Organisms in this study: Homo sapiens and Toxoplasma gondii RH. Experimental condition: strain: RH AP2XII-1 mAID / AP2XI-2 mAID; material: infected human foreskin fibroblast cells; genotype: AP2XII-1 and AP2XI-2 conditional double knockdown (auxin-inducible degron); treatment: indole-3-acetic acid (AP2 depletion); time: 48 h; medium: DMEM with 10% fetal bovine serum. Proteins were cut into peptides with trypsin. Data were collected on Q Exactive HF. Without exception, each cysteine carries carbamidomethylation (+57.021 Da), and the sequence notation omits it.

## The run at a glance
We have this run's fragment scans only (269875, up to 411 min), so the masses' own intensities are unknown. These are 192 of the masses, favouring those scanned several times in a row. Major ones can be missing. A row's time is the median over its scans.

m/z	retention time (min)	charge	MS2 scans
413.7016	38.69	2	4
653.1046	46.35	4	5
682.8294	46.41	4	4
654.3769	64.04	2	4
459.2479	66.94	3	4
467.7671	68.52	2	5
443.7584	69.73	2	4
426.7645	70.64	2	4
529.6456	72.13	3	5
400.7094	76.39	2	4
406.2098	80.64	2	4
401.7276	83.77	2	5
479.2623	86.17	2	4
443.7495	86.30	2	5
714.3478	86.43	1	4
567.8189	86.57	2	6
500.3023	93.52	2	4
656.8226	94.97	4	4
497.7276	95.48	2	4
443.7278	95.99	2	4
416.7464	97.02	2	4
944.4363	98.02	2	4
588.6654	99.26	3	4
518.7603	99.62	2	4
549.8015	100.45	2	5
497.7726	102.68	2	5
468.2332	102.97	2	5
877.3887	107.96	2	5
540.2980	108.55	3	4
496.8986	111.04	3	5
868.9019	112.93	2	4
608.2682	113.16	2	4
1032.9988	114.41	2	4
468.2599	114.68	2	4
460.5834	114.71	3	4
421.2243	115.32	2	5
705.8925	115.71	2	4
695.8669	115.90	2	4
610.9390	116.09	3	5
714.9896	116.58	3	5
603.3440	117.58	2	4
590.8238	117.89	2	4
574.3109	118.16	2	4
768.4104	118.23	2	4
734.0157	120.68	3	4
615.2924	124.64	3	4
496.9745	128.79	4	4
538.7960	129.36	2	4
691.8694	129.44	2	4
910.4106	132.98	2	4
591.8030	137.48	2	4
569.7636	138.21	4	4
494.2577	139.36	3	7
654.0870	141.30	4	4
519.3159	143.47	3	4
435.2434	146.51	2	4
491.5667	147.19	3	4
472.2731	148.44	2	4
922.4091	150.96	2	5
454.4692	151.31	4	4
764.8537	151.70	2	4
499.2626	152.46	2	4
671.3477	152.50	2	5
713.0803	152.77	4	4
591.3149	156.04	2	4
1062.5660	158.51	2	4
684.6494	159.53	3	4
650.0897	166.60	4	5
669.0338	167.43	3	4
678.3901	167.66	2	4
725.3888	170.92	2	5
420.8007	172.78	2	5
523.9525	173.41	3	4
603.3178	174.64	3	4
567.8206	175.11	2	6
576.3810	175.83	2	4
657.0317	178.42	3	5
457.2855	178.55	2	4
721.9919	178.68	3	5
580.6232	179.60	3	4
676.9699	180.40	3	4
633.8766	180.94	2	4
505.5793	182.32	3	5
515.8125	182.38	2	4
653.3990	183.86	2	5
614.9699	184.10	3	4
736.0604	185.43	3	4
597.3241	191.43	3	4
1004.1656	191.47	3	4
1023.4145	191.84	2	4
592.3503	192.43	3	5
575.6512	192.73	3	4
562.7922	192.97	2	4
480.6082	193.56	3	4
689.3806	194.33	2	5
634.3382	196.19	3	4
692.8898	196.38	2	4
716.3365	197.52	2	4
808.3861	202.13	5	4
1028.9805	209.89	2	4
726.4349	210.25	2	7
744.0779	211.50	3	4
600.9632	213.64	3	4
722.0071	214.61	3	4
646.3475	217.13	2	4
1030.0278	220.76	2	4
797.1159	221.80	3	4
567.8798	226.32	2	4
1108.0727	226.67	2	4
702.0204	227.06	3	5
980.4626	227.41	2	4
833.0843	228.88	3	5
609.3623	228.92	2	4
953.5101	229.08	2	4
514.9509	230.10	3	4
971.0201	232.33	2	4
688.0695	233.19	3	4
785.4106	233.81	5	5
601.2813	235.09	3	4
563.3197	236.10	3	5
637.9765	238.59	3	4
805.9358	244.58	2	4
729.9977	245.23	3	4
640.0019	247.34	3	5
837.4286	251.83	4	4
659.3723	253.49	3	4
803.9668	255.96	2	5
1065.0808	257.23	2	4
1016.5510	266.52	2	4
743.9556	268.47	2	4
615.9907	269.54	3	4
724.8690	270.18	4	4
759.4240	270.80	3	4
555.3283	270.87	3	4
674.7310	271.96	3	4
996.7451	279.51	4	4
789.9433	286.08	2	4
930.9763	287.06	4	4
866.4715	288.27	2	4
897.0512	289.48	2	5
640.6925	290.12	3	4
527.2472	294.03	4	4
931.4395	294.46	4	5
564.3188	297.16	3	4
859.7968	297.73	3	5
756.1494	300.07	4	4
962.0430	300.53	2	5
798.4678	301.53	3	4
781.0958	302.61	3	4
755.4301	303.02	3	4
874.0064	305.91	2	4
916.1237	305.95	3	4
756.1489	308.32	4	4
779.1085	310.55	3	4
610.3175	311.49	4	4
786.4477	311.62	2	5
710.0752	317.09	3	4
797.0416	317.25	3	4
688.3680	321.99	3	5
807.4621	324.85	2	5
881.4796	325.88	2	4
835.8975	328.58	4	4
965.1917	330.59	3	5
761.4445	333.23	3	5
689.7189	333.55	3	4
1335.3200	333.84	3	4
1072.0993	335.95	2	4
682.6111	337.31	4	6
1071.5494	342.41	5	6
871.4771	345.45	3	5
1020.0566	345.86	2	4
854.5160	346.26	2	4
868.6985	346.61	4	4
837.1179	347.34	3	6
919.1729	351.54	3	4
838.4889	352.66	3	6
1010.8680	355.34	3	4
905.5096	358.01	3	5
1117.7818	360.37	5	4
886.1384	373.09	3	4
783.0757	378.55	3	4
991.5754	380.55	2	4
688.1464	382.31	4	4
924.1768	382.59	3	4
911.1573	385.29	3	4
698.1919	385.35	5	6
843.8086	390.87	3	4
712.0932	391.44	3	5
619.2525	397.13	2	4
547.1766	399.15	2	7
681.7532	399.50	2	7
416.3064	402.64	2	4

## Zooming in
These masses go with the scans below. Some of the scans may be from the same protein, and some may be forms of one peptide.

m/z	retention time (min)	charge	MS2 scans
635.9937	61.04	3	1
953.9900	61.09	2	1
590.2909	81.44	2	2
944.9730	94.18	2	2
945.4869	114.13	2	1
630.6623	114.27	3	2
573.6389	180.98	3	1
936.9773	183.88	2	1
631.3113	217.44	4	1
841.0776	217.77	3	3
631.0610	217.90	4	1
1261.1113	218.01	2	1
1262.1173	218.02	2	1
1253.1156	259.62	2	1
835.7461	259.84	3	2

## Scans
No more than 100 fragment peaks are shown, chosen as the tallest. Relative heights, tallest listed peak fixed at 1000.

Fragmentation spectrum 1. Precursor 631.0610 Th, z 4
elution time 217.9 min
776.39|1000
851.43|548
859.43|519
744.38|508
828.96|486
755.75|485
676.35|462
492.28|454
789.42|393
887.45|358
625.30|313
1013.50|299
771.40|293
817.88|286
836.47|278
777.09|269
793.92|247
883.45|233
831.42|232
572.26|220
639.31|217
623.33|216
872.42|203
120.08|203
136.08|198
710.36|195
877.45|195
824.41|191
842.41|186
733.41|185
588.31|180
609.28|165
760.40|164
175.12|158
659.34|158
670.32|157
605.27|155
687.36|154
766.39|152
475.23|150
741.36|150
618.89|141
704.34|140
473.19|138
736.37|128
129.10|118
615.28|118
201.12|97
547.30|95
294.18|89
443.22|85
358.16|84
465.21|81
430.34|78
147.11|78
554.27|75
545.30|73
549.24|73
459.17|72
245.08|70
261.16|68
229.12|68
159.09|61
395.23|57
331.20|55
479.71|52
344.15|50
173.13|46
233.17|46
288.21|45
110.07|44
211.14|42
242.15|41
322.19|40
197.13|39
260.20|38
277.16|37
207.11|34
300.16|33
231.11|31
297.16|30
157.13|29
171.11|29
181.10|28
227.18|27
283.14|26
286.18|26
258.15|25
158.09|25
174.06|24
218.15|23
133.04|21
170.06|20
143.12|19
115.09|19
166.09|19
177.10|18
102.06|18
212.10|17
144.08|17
Fragment annotation: {"102.06": "Imm-E", "120.08": "Imm-F", "129.10": "y1-H2O", "147.11": "y1", "201.12": "a2", "229.12": "b2", "277.16": "y2-NH3", "294.18": "y2", "300.16": "internal LAD", "344.15": "internal VDE", "358.16": "internal DEL", "395.23": "y3", "443.22": "b4", "459.17": "internal DVDE", "492.28": "y4", "572.26": "b5", "676.35": "y11^2", "710.36": "y6", "744.38": "y13-CH4SO^2", "776.39": "y13^2", "824.41": "y7", "851.43": "y15-CH4SO^2", "883.45": "y15^2"}
Putative IDs:
  IDVDELADVAEREEINAM[Oxidation]PTFK (confidence 99%)

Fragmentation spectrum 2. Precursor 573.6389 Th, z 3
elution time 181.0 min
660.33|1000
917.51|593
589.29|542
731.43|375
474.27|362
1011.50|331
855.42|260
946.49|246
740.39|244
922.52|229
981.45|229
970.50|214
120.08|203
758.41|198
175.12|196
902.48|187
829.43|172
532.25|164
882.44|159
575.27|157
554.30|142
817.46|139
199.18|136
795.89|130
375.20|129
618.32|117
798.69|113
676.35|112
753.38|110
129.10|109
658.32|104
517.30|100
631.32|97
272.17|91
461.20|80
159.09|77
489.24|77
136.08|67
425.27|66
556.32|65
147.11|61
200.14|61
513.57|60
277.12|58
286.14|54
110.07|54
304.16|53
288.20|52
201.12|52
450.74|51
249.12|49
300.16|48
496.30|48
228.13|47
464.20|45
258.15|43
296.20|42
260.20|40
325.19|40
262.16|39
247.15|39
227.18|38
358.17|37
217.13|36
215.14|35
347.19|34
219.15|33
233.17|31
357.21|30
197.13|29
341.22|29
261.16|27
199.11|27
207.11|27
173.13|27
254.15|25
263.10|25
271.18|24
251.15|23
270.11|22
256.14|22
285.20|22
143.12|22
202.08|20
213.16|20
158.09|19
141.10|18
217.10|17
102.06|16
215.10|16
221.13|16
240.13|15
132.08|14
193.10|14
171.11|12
Fragment annotation: {"102.06": "Imm-E", "120.08": "Imm-F", "158.09": "y1-NH3", "175.12": "y1", "219.15": "a2", "247.15": "b2", "286.14": "y5-H2O^2", "300.16": "internal LAD", "304.16": "y2", "357.21": "internal KID", "358.17": "y3-NH3", "375.20": "y3", "474.27": "y4", "589.29": "y5", "660.33": "y6", "817.46": "b7", "946.49": "b8"}
Putative IDs:
  FVKIDVDELADVAER (confidence 99%)

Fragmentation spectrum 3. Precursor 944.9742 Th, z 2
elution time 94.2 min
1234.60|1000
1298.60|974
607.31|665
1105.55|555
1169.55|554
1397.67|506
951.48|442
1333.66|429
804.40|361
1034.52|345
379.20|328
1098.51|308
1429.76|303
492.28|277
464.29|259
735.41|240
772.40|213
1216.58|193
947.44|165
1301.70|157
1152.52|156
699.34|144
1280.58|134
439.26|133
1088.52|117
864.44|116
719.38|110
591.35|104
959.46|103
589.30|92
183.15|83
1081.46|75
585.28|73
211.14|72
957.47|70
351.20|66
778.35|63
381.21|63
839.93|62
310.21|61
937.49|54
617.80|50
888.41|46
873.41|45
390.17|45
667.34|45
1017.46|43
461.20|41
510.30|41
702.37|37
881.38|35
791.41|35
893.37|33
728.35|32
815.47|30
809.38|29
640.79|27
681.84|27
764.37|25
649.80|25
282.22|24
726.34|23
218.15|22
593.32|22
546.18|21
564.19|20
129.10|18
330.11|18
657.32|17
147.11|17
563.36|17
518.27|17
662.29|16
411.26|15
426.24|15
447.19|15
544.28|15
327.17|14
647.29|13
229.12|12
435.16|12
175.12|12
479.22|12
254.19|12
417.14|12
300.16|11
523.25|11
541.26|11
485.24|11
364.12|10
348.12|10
Fragment annotation: {"129.10": "y1-H2O", "147.11": "y1", "183.15": "internal PL-CO", "211.14": "internal PL", "218.15": "y2", "229.12": "internal VE", "300.16": "internal VEA", "310.21": "internal PLV", "330.11": "internal EAM[Oxidation]-H2O", "348.12": "internal EAM[Oxidation]", "351.20": "a4", "364.12": "internal M[Oxidation]SE", "379.20": "b4", "381.21": "y3", "390.17": "internal PEY", "435.16": "internal EAM[Oxidation]S", "439.26": "internal PLVE", "447.19": "internal VEAM[Oxidation]", "461.20": "internal PEYA", "464.29": "a5", "492.28": "b5", "518.27": "internal KPEY", "563.36": "a6", "585.28": "y10^2", "589.30": "y5-H2O", "591.35": "b6", "607.31": "y5", "617.80": "y11-CH4SO^2", "640.79": "y11-H2O^2", "649.80": "y11^2", "667.34": "y12-CH4SO^2", "681.84": "b13-NH3^2", "699.34": "y12^2", "735.41": "y6", "772.40": "y14-CH4SO^2", "804.40": "y14^2", "839.93": "y15^2", "864.44": "y7", "951.48": "y8", "1034.52": "y9-CH4SO", "1098.51": "y9", "1105.55": "y10-CH4SO", "1152.52": "y10-NH3", "1169.55": "y10", "1234.60": "y11-CH4SO", "1280.58": "y11-H2O", "1298.60": "y11", "1333.66": "y12-CH4SO", "1397.67": "y12"}
Putative IDs:
  [Gln->pyro-Glu]-QVAPLVEAM[Oxidation]SEKPEYAK (confidence 99%)

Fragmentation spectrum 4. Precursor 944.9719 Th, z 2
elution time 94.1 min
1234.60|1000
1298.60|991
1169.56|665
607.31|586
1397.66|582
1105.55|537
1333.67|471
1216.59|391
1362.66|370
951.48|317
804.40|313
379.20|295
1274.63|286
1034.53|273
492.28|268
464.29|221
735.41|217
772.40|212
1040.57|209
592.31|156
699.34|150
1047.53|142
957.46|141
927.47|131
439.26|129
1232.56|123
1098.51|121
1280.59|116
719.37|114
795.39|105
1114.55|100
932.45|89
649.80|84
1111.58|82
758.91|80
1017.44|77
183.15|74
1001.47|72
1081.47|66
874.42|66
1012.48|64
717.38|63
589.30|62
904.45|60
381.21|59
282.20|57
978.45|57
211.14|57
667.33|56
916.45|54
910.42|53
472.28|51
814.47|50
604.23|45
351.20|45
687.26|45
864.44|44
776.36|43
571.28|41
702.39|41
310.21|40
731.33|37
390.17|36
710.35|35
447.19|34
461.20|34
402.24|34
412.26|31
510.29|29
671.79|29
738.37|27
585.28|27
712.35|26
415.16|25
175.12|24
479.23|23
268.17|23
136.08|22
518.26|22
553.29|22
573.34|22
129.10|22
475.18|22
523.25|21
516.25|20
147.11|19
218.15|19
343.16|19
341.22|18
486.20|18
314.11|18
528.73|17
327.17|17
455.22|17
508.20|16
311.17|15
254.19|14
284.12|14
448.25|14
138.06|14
Same precursor as scan 3 and at about the same time. Shared peaks include that scan's y9, y10, y10^2, y11, y11^2, y12, y12^2 and y14^2.
Fragment annotation: {"129.10": "y1-H2O", "136.08": "Imm-Y", "147.11": "y1", "183.15": "internal PL-CO", "211.14": "internal PL", "218.15": "y2", "268.17": "internal VAP", "310.21": "internal PLV", "351.20": "a4", "379.20": "b4", "381.21": "y3", "390.17": "internal PEY", "439.26": "internal PLVE", "447.19": "internal VEAM[Oxidation]", "464.29": "a5", "492.28": "b5", "510.29": "internal PLVEA", "518.26": "internal KPEY", "573.34": "b6-H2O", "585.28": "y10^2", "589.30": "y5-H2O", "607.31": "y5", "649.80": "y11^2", "699.34": "y12^2", "702.39": "b7-H2O", "735.41": "y6", "772.40": "y14-CH4SO^2", "804.40": "y14^2", "864.44": "y7", "951.48": "y8", "1098.51": "y9", "1105.55": "y10-CH4SO", "1169.56": "y10", "1234.60": "y11-CH4SO", "1280.59": "y11-H2O", "1298.60": "y11", "1333.67": "y12-CH4SO", "1362.66": "b13-NH3", "1397.66": "y12"}
Putative IDs:
  [Gln->pyro-Glu]-QVAPLVEAM[Oxidation]SEKPEYAK (confidence 99%)

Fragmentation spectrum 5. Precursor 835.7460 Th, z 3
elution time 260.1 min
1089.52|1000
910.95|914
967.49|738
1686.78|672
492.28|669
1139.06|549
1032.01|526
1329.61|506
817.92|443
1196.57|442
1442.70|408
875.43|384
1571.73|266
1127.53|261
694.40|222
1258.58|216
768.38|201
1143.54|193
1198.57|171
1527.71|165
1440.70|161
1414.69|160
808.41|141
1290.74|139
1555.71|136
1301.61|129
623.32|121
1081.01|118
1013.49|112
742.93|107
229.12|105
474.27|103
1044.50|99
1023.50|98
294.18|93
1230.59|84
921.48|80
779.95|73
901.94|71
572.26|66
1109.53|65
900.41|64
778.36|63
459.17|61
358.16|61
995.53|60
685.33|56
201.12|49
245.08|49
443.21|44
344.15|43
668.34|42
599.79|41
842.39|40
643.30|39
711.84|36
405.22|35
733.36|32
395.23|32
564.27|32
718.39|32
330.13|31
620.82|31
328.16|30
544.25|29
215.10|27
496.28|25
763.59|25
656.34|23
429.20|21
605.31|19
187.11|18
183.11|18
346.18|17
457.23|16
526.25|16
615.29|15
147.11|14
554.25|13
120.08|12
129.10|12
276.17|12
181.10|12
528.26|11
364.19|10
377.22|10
Compared with scan 1, this peptide measures about 16.00 Da lighter. Shared peaks include scan 1's b2, b4, b5, y1, y2, y3 and y4. Shifted by that mass, divided by the ion's charge: scan 1's y7 to 808.41, y11^2 to 668.34, y13^2 to 768.38, y15^2 to 875.43.
Fragment annotation: {"120.08": "Imm-F", "129.10": "y1-H2O", "147.11": "y1", "187.11": "internal DV-CO", "201.12": "a2", "215.10": "internal DV", "229.12": "b2", "245.08": "internal DE", "276.17": "y2-H2O", "294.18": "y2", "330.13": "internal DVD", "344.15": "internal VDE", "346.18": "internal PTF", "358.16": "internal DEL", "377.22": "y3-H2O", "395.23": "y3", "429.20": "internal DELA", "443.21": "b4", "457.23": "internal VDEL", "459.17": "internal DVDE", "474.27": "y4-H2O", "492.28": "y4", "554.25": "b5-H2O", "572.26": "b5", "605.31": "y5-H2O", "623.32": "y5", "668.34": "y11^2", "768.38": "y13^2", "808.41": "y7", "817.92": "y14^2", "875.43": "y15^2", "901.94": "y16-H2O^2", "910.95": "y16^2", "921.48": "y8", "967.49": "y17^2", "1023.50": "b10-H2O", "1032.01": "y18^2", "1081.01": "y19-NH3^2", "1089.52": "y19^2", "1139.06": "y20^2", "1196.57": "y21^2"}
Putative IDs:
  IDVDELADVAEREEINAMPTFK (confidence 99%)

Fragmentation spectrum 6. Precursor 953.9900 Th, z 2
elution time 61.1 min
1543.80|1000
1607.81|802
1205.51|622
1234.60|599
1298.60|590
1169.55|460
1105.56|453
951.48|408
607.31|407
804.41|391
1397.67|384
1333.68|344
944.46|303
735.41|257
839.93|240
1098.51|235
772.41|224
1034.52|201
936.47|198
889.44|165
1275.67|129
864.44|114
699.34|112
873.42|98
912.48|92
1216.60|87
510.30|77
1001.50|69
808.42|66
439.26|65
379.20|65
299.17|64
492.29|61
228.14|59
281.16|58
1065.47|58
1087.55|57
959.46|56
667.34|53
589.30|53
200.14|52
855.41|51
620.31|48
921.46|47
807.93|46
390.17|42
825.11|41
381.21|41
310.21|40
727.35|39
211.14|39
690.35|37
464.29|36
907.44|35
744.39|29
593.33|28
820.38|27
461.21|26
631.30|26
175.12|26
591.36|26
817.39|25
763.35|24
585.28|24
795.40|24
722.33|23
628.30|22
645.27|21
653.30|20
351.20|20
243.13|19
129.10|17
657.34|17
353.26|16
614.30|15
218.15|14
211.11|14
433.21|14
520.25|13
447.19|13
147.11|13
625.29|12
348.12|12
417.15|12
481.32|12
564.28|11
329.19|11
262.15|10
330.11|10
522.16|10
Fragment annotation: {"129.10": "y1-H2O", "147.11": "y1", "200.14": "a2", "211.11": "b2-NH3", "211.14": "internal PL", "218.15": "y2", "228.14": "b2", "281.16": "b3-H2O", "299.17": "b3", "310.21": "internal PLV", "330.11": "internal EAM[Oxidation]-H2O", "348.12": "internal EAM[Oxidation]", "379.20": "b4-NH3", "381.21": "y3", "390.17": "internal PEY", "439.26": "internal PLVE", "447.19": "internal VEAM[Oxidation]", "461.21": "internal PEYA", "492.29": "b5-NH3", "510.30": "internal PLVEA", "585.28": "y10^2", "589.30": "y5-H2O", "591.36": "b6-NH3", "607.31": "y5", "667.34": "y12-CH4SO^2", "690.35": "b13-NH3^2", "699.34": "y12^2", "735.41": "y6", "772.41": "y14-CH4SO^2", "795.40": "y14-H2O^2", "804.41": "y14^2", "839.93": "y15^2", "864.44": "y7", "951.48": "y8", "1034.52": "y9-CH4SO", "1098.51": "y9", "1105.56": "y10-CH4SO", "1169.55": "y10", "1234.60": "y11-CH4SO", "1298.60": "y11", "1397.67": "y12", "1543.80": "y14-CH4SO", "1607.81": "y14"}
Putative IDs:
  QVAPLVEAM[Oxidation]SEKPEYAK selected as M+1 (confidence 99%)

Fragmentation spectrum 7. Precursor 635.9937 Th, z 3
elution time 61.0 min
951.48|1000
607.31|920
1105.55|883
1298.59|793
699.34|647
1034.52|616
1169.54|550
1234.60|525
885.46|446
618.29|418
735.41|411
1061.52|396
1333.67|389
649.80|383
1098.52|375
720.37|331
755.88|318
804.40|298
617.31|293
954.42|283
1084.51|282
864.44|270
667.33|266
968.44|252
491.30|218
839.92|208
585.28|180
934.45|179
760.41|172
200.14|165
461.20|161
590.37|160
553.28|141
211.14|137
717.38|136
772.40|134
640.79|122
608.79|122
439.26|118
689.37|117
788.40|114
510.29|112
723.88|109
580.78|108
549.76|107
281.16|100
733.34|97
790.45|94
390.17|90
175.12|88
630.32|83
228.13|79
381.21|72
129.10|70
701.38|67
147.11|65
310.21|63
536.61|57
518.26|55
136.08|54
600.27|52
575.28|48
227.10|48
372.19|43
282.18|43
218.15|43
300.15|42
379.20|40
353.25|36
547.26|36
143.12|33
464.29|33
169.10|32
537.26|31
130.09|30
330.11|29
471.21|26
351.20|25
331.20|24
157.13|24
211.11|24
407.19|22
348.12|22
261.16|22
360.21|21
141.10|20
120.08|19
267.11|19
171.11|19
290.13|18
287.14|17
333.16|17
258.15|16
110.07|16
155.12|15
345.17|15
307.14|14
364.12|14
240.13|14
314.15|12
Relative to scan 3, the neutral mass is about 17.03 Da heavier. The peaks in common include scan 3's y9, y10, y10^2, y11, y11^2, y12^2, y14^2 and y15^2.
Fragment annotation: {"129.10": "y1-H2O", "130.09": "y1-NH3", "136.08": "Imm-Y", "141.10": "internal AP-CO", "143.12": "internal VA-CO", "147.11": "y1", "169.10": "internal AP", "171.11": "internal VA", "200.14": "a2", "211.11": "b2-NH3", "211.14": "internal PL", "218.15": "y2", "227.10": "internal PE", "228.13": "b2", "240.13": "internal EK-H2O", "258.15": "internal EK", "281.16": "b3-H2O", "300.15": "internal VEA", "310.21": "internal PLV", "330.11": "internal EAM[Oxidation]-H2O", "348.12": "internal EAM[Oxidation]", "379.20": "b4-NH3", "381.21": "y3", "390.17": "internal PEY", "439.26": "internal PLVE", "461.20": "internal PEYA", "491.30": "b5-H2O", "510.29": "internal PLVEA", "518.26": "internal KPEY", "536.61": "y14^3", "549.76": "y9^2", "553.28": "y10-CH4SO^2", "585.28": "y10^2", "590.37": "b6-H2O", "607.31": "y5", "630.32": "parent-NH3^3", "640.79": "y11-H2O^2", "649.80": "y11^2", "667.33": "y12-CH4SO^2", "699.34": "y12^2", "723.88": "y13-CH4SO^2", "735.41": "y6", "755.88": "y13^2", "772.40": "y14-CH4SO^2", "790.45": "b8-H2O", "804.40": "y14^2", "839.92": "y15^2", "864.44": "y7", "934.45": "y8-NH3", "951.48": "y8", "1034.52": "y9-CH4SO", "1098.52": "y9", "1105.55": "y10-CH4SO", "1169.54": "y10", "1234.60": "y11-CH4SO", "1298.59": "y11", "1333.67": "y12-CH4SO"}
Putative IDs:
  QVAPLVEAM[Oxidation]SEKPEYAK (confidence 99%)

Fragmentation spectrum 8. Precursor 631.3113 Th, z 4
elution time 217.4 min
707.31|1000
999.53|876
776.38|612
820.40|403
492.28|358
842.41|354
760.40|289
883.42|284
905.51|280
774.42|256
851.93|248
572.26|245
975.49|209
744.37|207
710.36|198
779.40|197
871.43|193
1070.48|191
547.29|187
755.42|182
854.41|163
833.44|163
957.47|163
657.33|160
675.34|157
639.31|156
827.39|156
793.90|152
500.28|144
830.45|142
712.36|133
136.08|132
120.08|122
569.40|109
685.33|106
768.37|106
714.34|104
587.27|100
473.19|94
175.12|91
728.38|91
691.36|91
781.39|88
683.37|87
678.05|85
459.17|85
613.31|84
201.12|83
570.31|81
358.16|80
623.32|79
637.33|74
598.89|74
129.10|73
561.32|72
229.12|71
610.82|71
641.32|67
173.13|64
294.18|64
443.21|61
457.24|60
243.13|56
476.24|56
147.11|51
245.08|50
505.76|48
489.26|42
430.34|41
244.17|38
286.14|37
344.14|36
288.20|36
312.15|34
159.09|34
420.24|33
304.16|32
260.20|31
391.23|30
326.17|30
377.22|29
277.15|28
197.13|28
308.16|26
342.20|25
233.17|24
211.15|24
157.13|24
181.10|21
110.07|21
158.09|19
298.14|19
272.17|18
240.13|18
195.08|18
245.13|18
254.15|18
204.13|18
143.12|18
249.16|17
Fragment annotation: {"120.08": "Imm-F", "129.10": "y1-H2O", "147.11": "y1", "201.12": "a2", "229.12": "b2", "277.15": "y2-NH3", "286.14": "internal ADV", "294.18": "y2", "358.16": "internal DEL", "377.22": "y3-H2O", "443.21": "b4", "459.17": "internal DVDE", "492.28": "y4", "572.26": "b5", "639.31": "y5", "685.33": "b6", "710.36": "y6", "744.37": "y13-CH4SO^2", "760.40": "y7-CH4SO", "776.38": "y13^2", "883.42": "y15^2", "975.49": "y17^2"}
Putative IDs:
  IDVDELADVAEREEINAM[Oxidation]PTFK selected as M+1 (confidence 99%)

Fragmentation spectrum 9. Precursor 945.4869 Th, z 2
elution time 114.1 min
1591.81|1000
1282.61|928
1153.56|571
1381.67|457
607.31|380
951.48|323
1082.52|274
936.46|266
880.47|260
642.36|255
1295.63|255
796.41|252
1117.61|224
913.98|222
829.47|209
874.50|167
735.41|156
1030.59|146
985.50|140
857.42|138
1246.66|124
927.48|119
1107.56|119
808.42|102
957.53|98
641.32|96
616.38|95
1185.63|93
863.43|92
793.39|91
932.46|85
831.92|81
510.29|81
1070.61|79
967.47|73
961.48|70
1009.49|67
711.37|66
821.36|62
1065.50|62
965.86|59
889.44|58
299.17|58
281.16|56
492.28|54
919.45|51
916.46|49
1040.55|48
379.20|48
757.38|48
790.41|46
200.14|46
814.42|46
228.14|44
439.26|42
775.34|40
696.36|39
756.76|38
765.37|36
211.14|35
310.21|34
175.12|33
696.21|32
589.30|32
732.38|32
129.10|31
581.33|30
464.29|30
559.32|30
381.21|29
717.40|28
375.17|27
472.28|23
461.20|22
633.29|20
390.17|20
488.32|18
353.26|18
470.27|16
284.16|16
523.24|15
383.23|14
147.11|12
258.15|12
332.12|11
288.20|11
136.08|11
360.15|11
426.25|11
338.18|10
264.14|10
Compared with scan 7, the neutral mass is about 16.00 Da lighter. The peaks in common include that scan's b2, y1, y3, y5, y6 and y8. Moved by the same mass, divided by the ion's charge: scan 7's y9 to 1082.52, y10 to 1153.56, y11 to 1282.61, y14^2 to 796.41, y15^2 to 831.92.
Fragment annotation: {"129.10": "y1-H2O", "136.08": "Imm-Y", "147.11": "y1", "200.14": "a2", "211.14": "internal PL", "228.14": "b2", "258.15": "internal EK", "281.16": "b3-H2O", "299.17": "b3", "310.21": "internal PLV", "379.20": "b4-NH3", "381.21": "y3", "390.17": "internal PEY", "439.26": "internal PLVE", "461.20": "internal PEYA", "492.28": "b5-NH3", "510.29": "internal PLVEA", "589.30": "y5-H2O", "607.31": "y5", "633.29": "y11-NH3^2", "717.40": "y6-H2O", "735.41": "y6", "796.41": "y14^2", "831.92": "y15^2", "863.43": "b16-H2O^2", "951.48": "y8", "1009.49": "b10-NH3", "1065.50": "y9-NH3", "1082.52": "y9", "1153.56": "y10", "1282.61": "y11", "1381.67": "y12", "1591.81": "y14"}
Putative IDs:
  QVAPLVEAMSEKPEYAK (confidence 99%)

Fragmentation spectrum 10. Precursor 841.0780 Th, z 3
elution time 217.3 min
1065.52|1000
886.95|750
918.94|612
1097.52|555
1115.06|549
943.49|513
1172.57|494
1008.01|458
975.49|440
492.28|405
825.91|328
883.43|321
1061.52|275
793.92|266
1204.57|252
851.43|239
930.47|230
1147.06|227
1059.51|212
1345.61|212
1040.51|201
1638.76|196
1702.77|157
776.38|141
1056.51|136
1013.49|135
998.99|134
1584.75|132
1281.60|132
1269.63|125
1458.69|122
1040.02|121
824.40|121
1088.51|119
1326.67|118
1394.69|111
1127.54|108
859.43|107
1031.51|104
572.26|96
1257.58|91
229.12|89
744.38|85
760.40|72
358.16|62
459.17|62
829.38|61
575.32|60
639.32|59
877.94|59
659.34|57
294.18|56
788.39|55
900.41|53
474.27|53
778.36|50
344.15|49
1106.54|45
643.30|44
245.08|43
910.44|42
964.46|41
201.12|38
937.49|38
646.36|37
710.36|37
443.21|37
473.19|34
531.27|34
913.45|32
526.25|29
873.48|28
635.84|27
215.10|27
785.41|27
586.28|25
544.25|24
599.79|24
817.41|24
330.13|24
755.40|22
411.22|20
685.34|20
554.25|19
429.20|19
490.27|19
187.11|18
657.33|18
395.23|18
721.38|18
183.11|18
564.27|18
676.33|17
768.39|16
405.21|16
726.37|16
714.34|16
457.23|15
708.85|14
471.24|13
Same neutral mass as scan 1, at another charge. The peaks in common include scan 1's y2, y3, y4, y6, y7, y11^2, y13^2 and y15^2.
Fragment annotation: {"201.12": "a2", "229.12": "b2", "294.18": "y2", "330.13": "internal DVD", "344.15": "internal VDE", "358.16": "internal DEL", "395.23": "y3", "429.20": "internal DELA", "443.21": "b4", "457.23": "internal VDEL", "459.17": "internal DVDE", "474.27": "y4-H2O", "492.28": "y4", "554.25": "b5-H2O", "572.26": "b5", "575.32": "y5-CH4SO", "639.32": "y5", "646.36": "y6-CH4SO", "676.33": "y11^2", "685.34": "b6", "710.36": "y6", "744.38": "y13-CH4SO^2", "760.40": "y7-CH4SO", "776.38": "y13^2", "793.92": "y14-CH4SO^2", "824.40": "y7", "825.91": "y14^2", "851.43": "y15-CH4SO^2", "873.48": "y8-CH4SO", "883.43": "y15^2", "886.95": "y16-CH4SO^2", "910.44": "y16-NH3^2", "918.94": "y16^2", "937.49": "y8", "943.49": "y17-CH4SO^2", "975.49": "y17^2", "1008.01": "y18-CH4SO^2", "1031.51": "y18-NH3^2", "1040.02": "y18^2", "1065.52": "y19-CH4SO^2", "1088.51": "y19-H2O^2", "1097.52": "y19^2", "1115.06": "y20-CH4SO^2", "1147.06": "y20^2", "1172.57": "y21-CH4SO^2", "1204.57": "y21^2", "1326.67": "b12", "1584.75": "b14"}
Putative IDs:
  IDVDELADVAEREEINAM[Oxidation]PTFK (confidence 99%)

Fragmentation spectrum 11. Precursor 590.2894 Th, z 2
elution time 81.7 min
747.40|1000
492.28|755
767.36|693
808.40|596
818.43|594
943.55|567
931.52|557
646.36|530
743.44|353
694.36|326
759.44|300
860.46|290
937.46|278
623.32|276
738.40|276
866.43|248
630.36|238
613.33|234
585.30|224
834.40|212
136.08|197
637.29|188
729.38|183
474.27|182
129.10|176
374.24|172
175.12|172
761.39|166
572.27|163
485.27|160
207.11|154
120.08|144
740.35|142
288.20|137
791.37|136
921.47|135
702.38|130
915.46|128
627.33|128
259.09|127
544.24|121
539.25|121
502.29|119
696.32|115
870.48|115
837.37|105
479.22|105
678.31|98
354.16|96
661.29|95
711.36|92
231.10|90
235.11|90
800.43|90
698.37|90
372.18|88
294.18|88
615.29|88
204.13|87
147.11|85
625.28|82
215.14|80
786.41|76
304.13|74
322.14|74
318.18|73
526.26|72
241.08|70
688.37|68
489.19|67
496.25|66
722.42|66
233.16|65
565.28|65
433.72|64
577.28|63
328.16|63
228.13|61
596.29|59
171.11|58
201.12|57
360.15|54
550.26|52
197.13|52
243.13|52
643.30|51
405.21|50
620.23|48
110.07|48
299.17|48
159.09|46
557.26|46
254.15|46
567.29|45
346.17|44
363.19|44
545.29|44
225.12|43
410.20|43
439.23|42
Compared with scan 5, the neutral mass is about 1325.65 Da lighter. Recurring here: that scan's y1, y2, y4, y5, y7 and y8.
Fragment annotation: {"120.08": "Imm-F", "129.10": "y1-H2O", "147.11": "y1", "231.10": "a2", "241.08": "b2-H2O", "259.09": "b2", "294.18": "y2", "299.17": "internal INA", "354.16": "b3-H2O", "372.18": "b3", "474.27": "y4-H2O", "492.28": "y4", "539.25": "b5-H2O", "557.26": "b5", "623.32": "y5", "694.36": "y6", "791.37": "y7-NH3", "808.40": "y7", "921.47": "y8"}
Putative IDs:
  EEINAMPTFK (confidence 99%)

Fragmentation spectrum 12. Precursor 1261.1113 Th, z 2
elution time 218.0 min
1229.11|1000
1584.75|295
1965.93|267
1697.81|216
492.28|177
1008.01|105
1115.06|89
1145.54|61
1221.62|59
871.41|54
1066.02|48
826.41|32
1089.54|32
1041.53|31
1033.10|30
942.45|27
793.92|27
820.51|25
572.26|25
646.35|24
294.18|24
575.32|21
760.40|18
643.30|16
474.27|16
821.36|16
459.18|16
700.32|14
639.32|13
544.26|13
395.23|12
Same neutral mass as scan 10, in a different charge state. Shared peaks include scan 10's b5, b14, y2, y3, y4 and y5.
Fragment annotation: {"294.18": "y2", "395.23": "y3", "459.18": "internal DVDE", "474.27": "y4-H2O", "492.28": "y4", "544.26": "a5", "572.26": "b5", "575.32": "y5-CH4SO", "639.32": "y5", "760.40": "y7-CH4SO", "871.41": "b8", "1041.53": "b10", "1229.11": "parent-CH4SO^2", "1584.75": "b14", "1697.81": "b15"}
Putative IDs:
  IDVDELADVAEREEINAM[Oxidation]PTFK (confidence 90%)

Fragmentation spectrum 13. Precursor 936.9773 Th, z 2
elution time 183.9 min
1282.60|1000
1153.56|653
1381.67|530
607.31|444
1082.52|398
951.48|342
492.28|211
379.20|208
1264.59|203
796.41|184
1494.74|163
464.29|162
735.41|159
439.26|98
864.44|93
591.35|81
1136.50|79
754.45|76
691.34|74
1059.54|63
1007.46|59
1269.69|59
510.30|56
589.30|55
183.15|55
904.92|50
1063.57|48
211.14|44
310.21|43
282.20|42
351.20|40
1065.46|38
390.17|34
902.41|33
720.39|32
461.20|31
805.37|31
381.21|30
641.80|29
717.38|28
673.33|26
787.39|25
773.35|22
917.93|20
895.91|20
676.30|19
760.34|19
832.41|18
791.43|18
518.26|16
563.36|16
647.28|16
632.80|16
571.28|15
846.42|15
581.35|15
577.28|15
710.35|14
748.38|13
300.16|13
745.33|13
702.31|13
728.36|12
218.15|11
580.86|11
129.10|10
Against scan 4, the neutral mass is about 15.99 Da lighter. The peaks in common include scan 4's b4, b5, y2, y3, y5, y6, y7 and y8. Moved by the same mass, divided by the ion's charge: scan 4's y9 to 1082.52, y10 to 1153.56, y10^2 to 577.28, y11 to 1282.60, y11^2 to 641.80.
Fragment annotation: {"129.10": "y1-H2O", "183.15": "internal PL-CO", "211.14": "internal PL", "218.15": "y2", "300.16": "internal VEA", "310.21": "internal PLV", "351.20": "a4", "379.20": "b4", "381.21": "y3", "390.17": "internal PEY", "439.26": "internal PLVE", "461.20": "internal PEYA", "464.29": "a5", "492.28": "b5", "510.30": "internal PLVEA", "518.26": "internal KPEY", "563.36": "a6", "577.28": "y10^2", "589.30": "y5-H2O", "591.35": "b6", "607.31": "y5", "632.80": "y11-H2O^2", "641.80": "y11^2", "691.34": "y12^2", "720.39": "b7", "735.41": "y6", "787.39": "y14-H2O^2", "791.43": "b8", "796.41": "y14^2", "864.44": "y7", "951.48": "y8", "1082.52": "y9", "1153.56": "y10", "1264.59": "y11-H2O", "1282.60": "y11", "1381.67": "y12", "1494.74": "y13"}
Putative IDs:
  [Gln->pyro-Glu]-QVAPLVEAMSEKPEYAK (confidence 99%)

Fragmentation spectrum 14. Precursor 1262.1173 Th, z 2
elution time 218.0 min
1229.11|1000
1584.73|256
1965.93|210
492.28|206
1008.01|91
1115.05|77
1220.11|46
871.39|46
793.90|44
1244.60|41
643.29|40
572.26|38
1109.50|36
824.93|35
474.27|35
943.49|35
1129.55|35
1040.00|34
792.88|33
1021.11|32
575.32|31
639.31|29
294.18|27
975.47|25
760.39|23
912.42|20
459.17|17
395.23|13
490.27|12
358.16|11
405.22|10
Fragment annotation: {"294.18": "y2", "358.16": "internal DEL", "395.23": "y3", "459.17": "internal DVDE", "474.27": "y4-H2O", "492.28": "y4", "572.26": "b5", "575.32": "y5-CH4SO", "639.31": "y5", "792.88": "b14^2", "871.39": "b8", "943.49": "y17-CH4SO^2", "975.47": "y17^2", "1008.01": "y18-CH4SO^2", "1040.00": "y18^2", "1229.11": "parent-CH4SO^2", "1584.73": "b14", "1965.93": "b18-CH4SO"}
Putative IDs:
  IDVDELADVAEREEINAM[Oxidation]PTFK selected as M+2 (confidence 90%)

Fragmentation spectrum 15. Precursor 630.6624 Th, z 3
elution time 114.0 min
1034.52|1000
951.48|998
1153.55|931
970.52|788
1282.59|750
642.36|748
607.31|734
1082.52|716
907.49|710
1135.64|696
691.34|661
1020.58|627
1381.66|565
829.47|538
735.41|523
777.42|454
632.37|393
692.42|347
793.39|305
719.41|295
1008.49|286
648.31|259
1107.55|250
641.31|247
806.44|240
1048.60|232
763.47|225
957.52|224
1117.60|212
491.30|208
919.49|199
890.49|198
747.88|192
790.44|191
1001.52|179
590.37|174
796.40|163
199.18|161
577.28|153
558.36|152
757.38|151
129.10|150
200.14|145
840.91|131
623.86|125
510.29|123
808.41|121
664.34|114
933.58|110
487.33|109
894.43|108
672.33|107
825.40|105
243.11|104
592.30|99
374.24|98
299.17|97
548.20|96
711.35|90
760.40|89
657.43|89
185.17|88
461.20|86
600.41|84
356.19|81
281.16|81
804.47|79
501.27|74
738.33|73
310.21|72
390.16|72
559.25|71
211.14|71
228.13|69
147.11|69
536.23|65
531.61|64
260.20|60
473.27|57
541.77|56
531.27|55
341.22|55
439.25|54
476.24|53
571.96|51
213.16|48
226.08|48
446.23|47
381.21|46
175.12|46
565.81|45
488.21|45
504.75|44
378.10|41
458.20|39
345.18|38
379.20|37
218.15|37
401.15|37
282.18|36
Same neutral mass as scan 9, at another charge and at about the same time. The peaks in common include that scan's y5, y6, y8, y9, y10, y11, y12 and y14^2.
Fragment annotation: {"129.10": "y1-H2O", "147.11": "y1", "200.14": "a2", "218.15": "y2", "228.13": "b2", "281.16": "b3-H2O", "282.18": "internal APL", "299.17": "b3", "310.21": "internal PLV", "345.18": "internal SEK", "379.20": "b4-NH3", "381.21": "y3", "390.16": "internal PEY", "439.25": "internal PLVE", "461.20": "internal PEYA", "476.24": "y8^2", "491.30": "b5-H2O", "510.29": "internal PLVEA", "531.27": "y14^3", "531.61": "y14^3+i", "541.77": "y9^2", "577.28": "y10^2", "590.37": "b6-H2O", "607.31": "y5", "691.34": "y12^2", "719.41": "b7-H2O", "735.41": "y6", "747.88": "y13^2", "790.44": "b8-H2O", "796.40": "y14^2", "951.48": "y8", "1082.52": "y9", "1153.55": "y10", "1282.59": "y11", "1381.66": "y12"}
Putative IDs:
  QVAPLVEAMSEKPEYAK (confidence 99%)

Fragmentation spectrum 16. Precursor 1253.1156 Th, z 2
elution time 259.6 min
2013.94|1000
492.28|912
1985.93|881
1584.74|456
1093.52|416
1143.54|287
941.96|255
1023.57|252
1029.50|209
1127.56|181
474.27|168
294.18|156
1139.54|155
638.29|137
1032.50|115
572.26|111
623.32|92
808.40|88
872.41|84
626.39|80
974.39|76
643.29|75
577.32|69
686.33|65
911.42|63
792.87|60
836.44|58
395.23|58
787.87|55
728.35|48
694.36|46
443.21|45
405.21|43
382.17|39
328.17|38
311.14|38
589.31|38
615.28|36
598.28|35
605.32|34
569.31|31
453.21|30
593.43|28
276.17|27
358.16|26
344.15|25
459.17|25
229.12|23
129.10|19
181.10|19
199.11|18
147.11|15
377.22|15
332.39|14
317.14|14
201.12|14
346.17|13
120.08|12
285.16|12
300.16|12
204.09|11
Same neutral mass as scan 5, at another charge and at about the same time. The peaks in common include that scan's b4, b5, y1, y2, y3, y4, y5 and y7.
Fragment annotation: {"120.08": "Imm-F", "129.10": "y1-H2O", "147.11": "y1", "181.10": "internal PT-H2O", "199.11": "internal PT", "201.12": "a2", "229.12": "b2", "276.17": "y2-H2O", "294.18": "y2", "300.16": "internal LAD", "328.17": "internal PTF-H2O", "344.15": "internal VDE", "346.17": "internal PTF", "358.16": "internal DEL", "377.22": "y3-H2O", "395.23": "y3", "443.21": "b4", "459.17": "internal DVDE", "474.27": "y4-H2O", "492.28": "y4", "572.26": "b5", "605.32": "y5-H2O", "623.32": "y5", "694.36": "y6", "728.35": "b13^2", "792.87": "b14^2", "808.40": "y7", "941.96": "b17^2", "1584.74": "b14", "2013.94": "b18"}
Putative IDs:
  IDVDELADVAEREEINAMPTFK (confidence 98%)

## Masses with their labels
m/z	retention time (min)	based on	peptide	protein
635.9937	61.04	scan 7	QVAPLVEAM[Oxidation]SEKPEYAK	Thioredoxin (A0A0F7UN03)
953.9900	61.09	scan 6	QVAPLVEAM[Oxidation]SEKPEYAK selected as M+1	Thioredoxin (A0A0F7UN03)
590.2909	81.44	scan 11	EEINAMPTFK	Thioredoxin (A0A0F7UN03)
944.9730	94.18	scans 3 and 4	[Gln->pyro-Glu]-QVAPLVEAM[Oxidation]SEKPEYAK	Thioredoxin (A0A0F7UN03)
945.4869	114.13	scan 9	QVAPLVEAMSEKPEYAK	Thioredoxin (A0A0F7UN03)
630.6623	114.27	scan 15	QVAPLVEAMSEKPEYAK	Thioredoxin (A0A0F7UN03)
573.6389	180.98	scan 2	FVKIDVDELADVAER	Thioredoxin (A0A0F7UN03)
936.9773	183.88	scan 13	[Gln->pyro-Glu]-QVAPLVEAMSEKPEYAK	Thioredoxin (A0A0F7UN03)
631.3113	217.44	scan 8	IDVDELADVAEREEINAM[Oxidation]PTFK selected as M+1	Thioredoxin (A0A0F7UN03)
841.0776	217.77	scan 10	IDVDELADVAEREEINAM[Oxidation]PTFK	Thioredoxin (A0A0F7UN03)
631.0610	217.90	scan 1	IDVDELADVAEREEINAM[Oxidation]PTFK	Thioredoxin (A0A0F7UN03)
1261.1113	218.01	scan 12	IDVDELADVAEREEINAM[Oxidation]PTFK	Thioredoxin (A0A0F7UN03)
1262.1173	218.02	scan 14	IDVDELADVAEREEINAM[Oxidation]PTFK selected as M+2	Thioredoxin (A0A0F7UN03)
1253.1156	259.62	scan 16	IDVDELADVAEREEINAMPTFK	Thioredoxin (A0A0F7UN03)
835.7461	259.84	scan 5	IDVDELADVAEREEINAMPTFK	Thioredoxin (A0A0F7UN03)

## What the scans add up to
- Scans 1, 2, 3, 4, 5, 6, 7, 8, 9, 10, 11, 12, 13, 14, 15 and 16: 4 peptides of Thioredoxin (BN1205_013920, A0A0F7UN03, Toxoplasma gondii). These scans cover residues 36-52 and 55-79 of its 106 residues.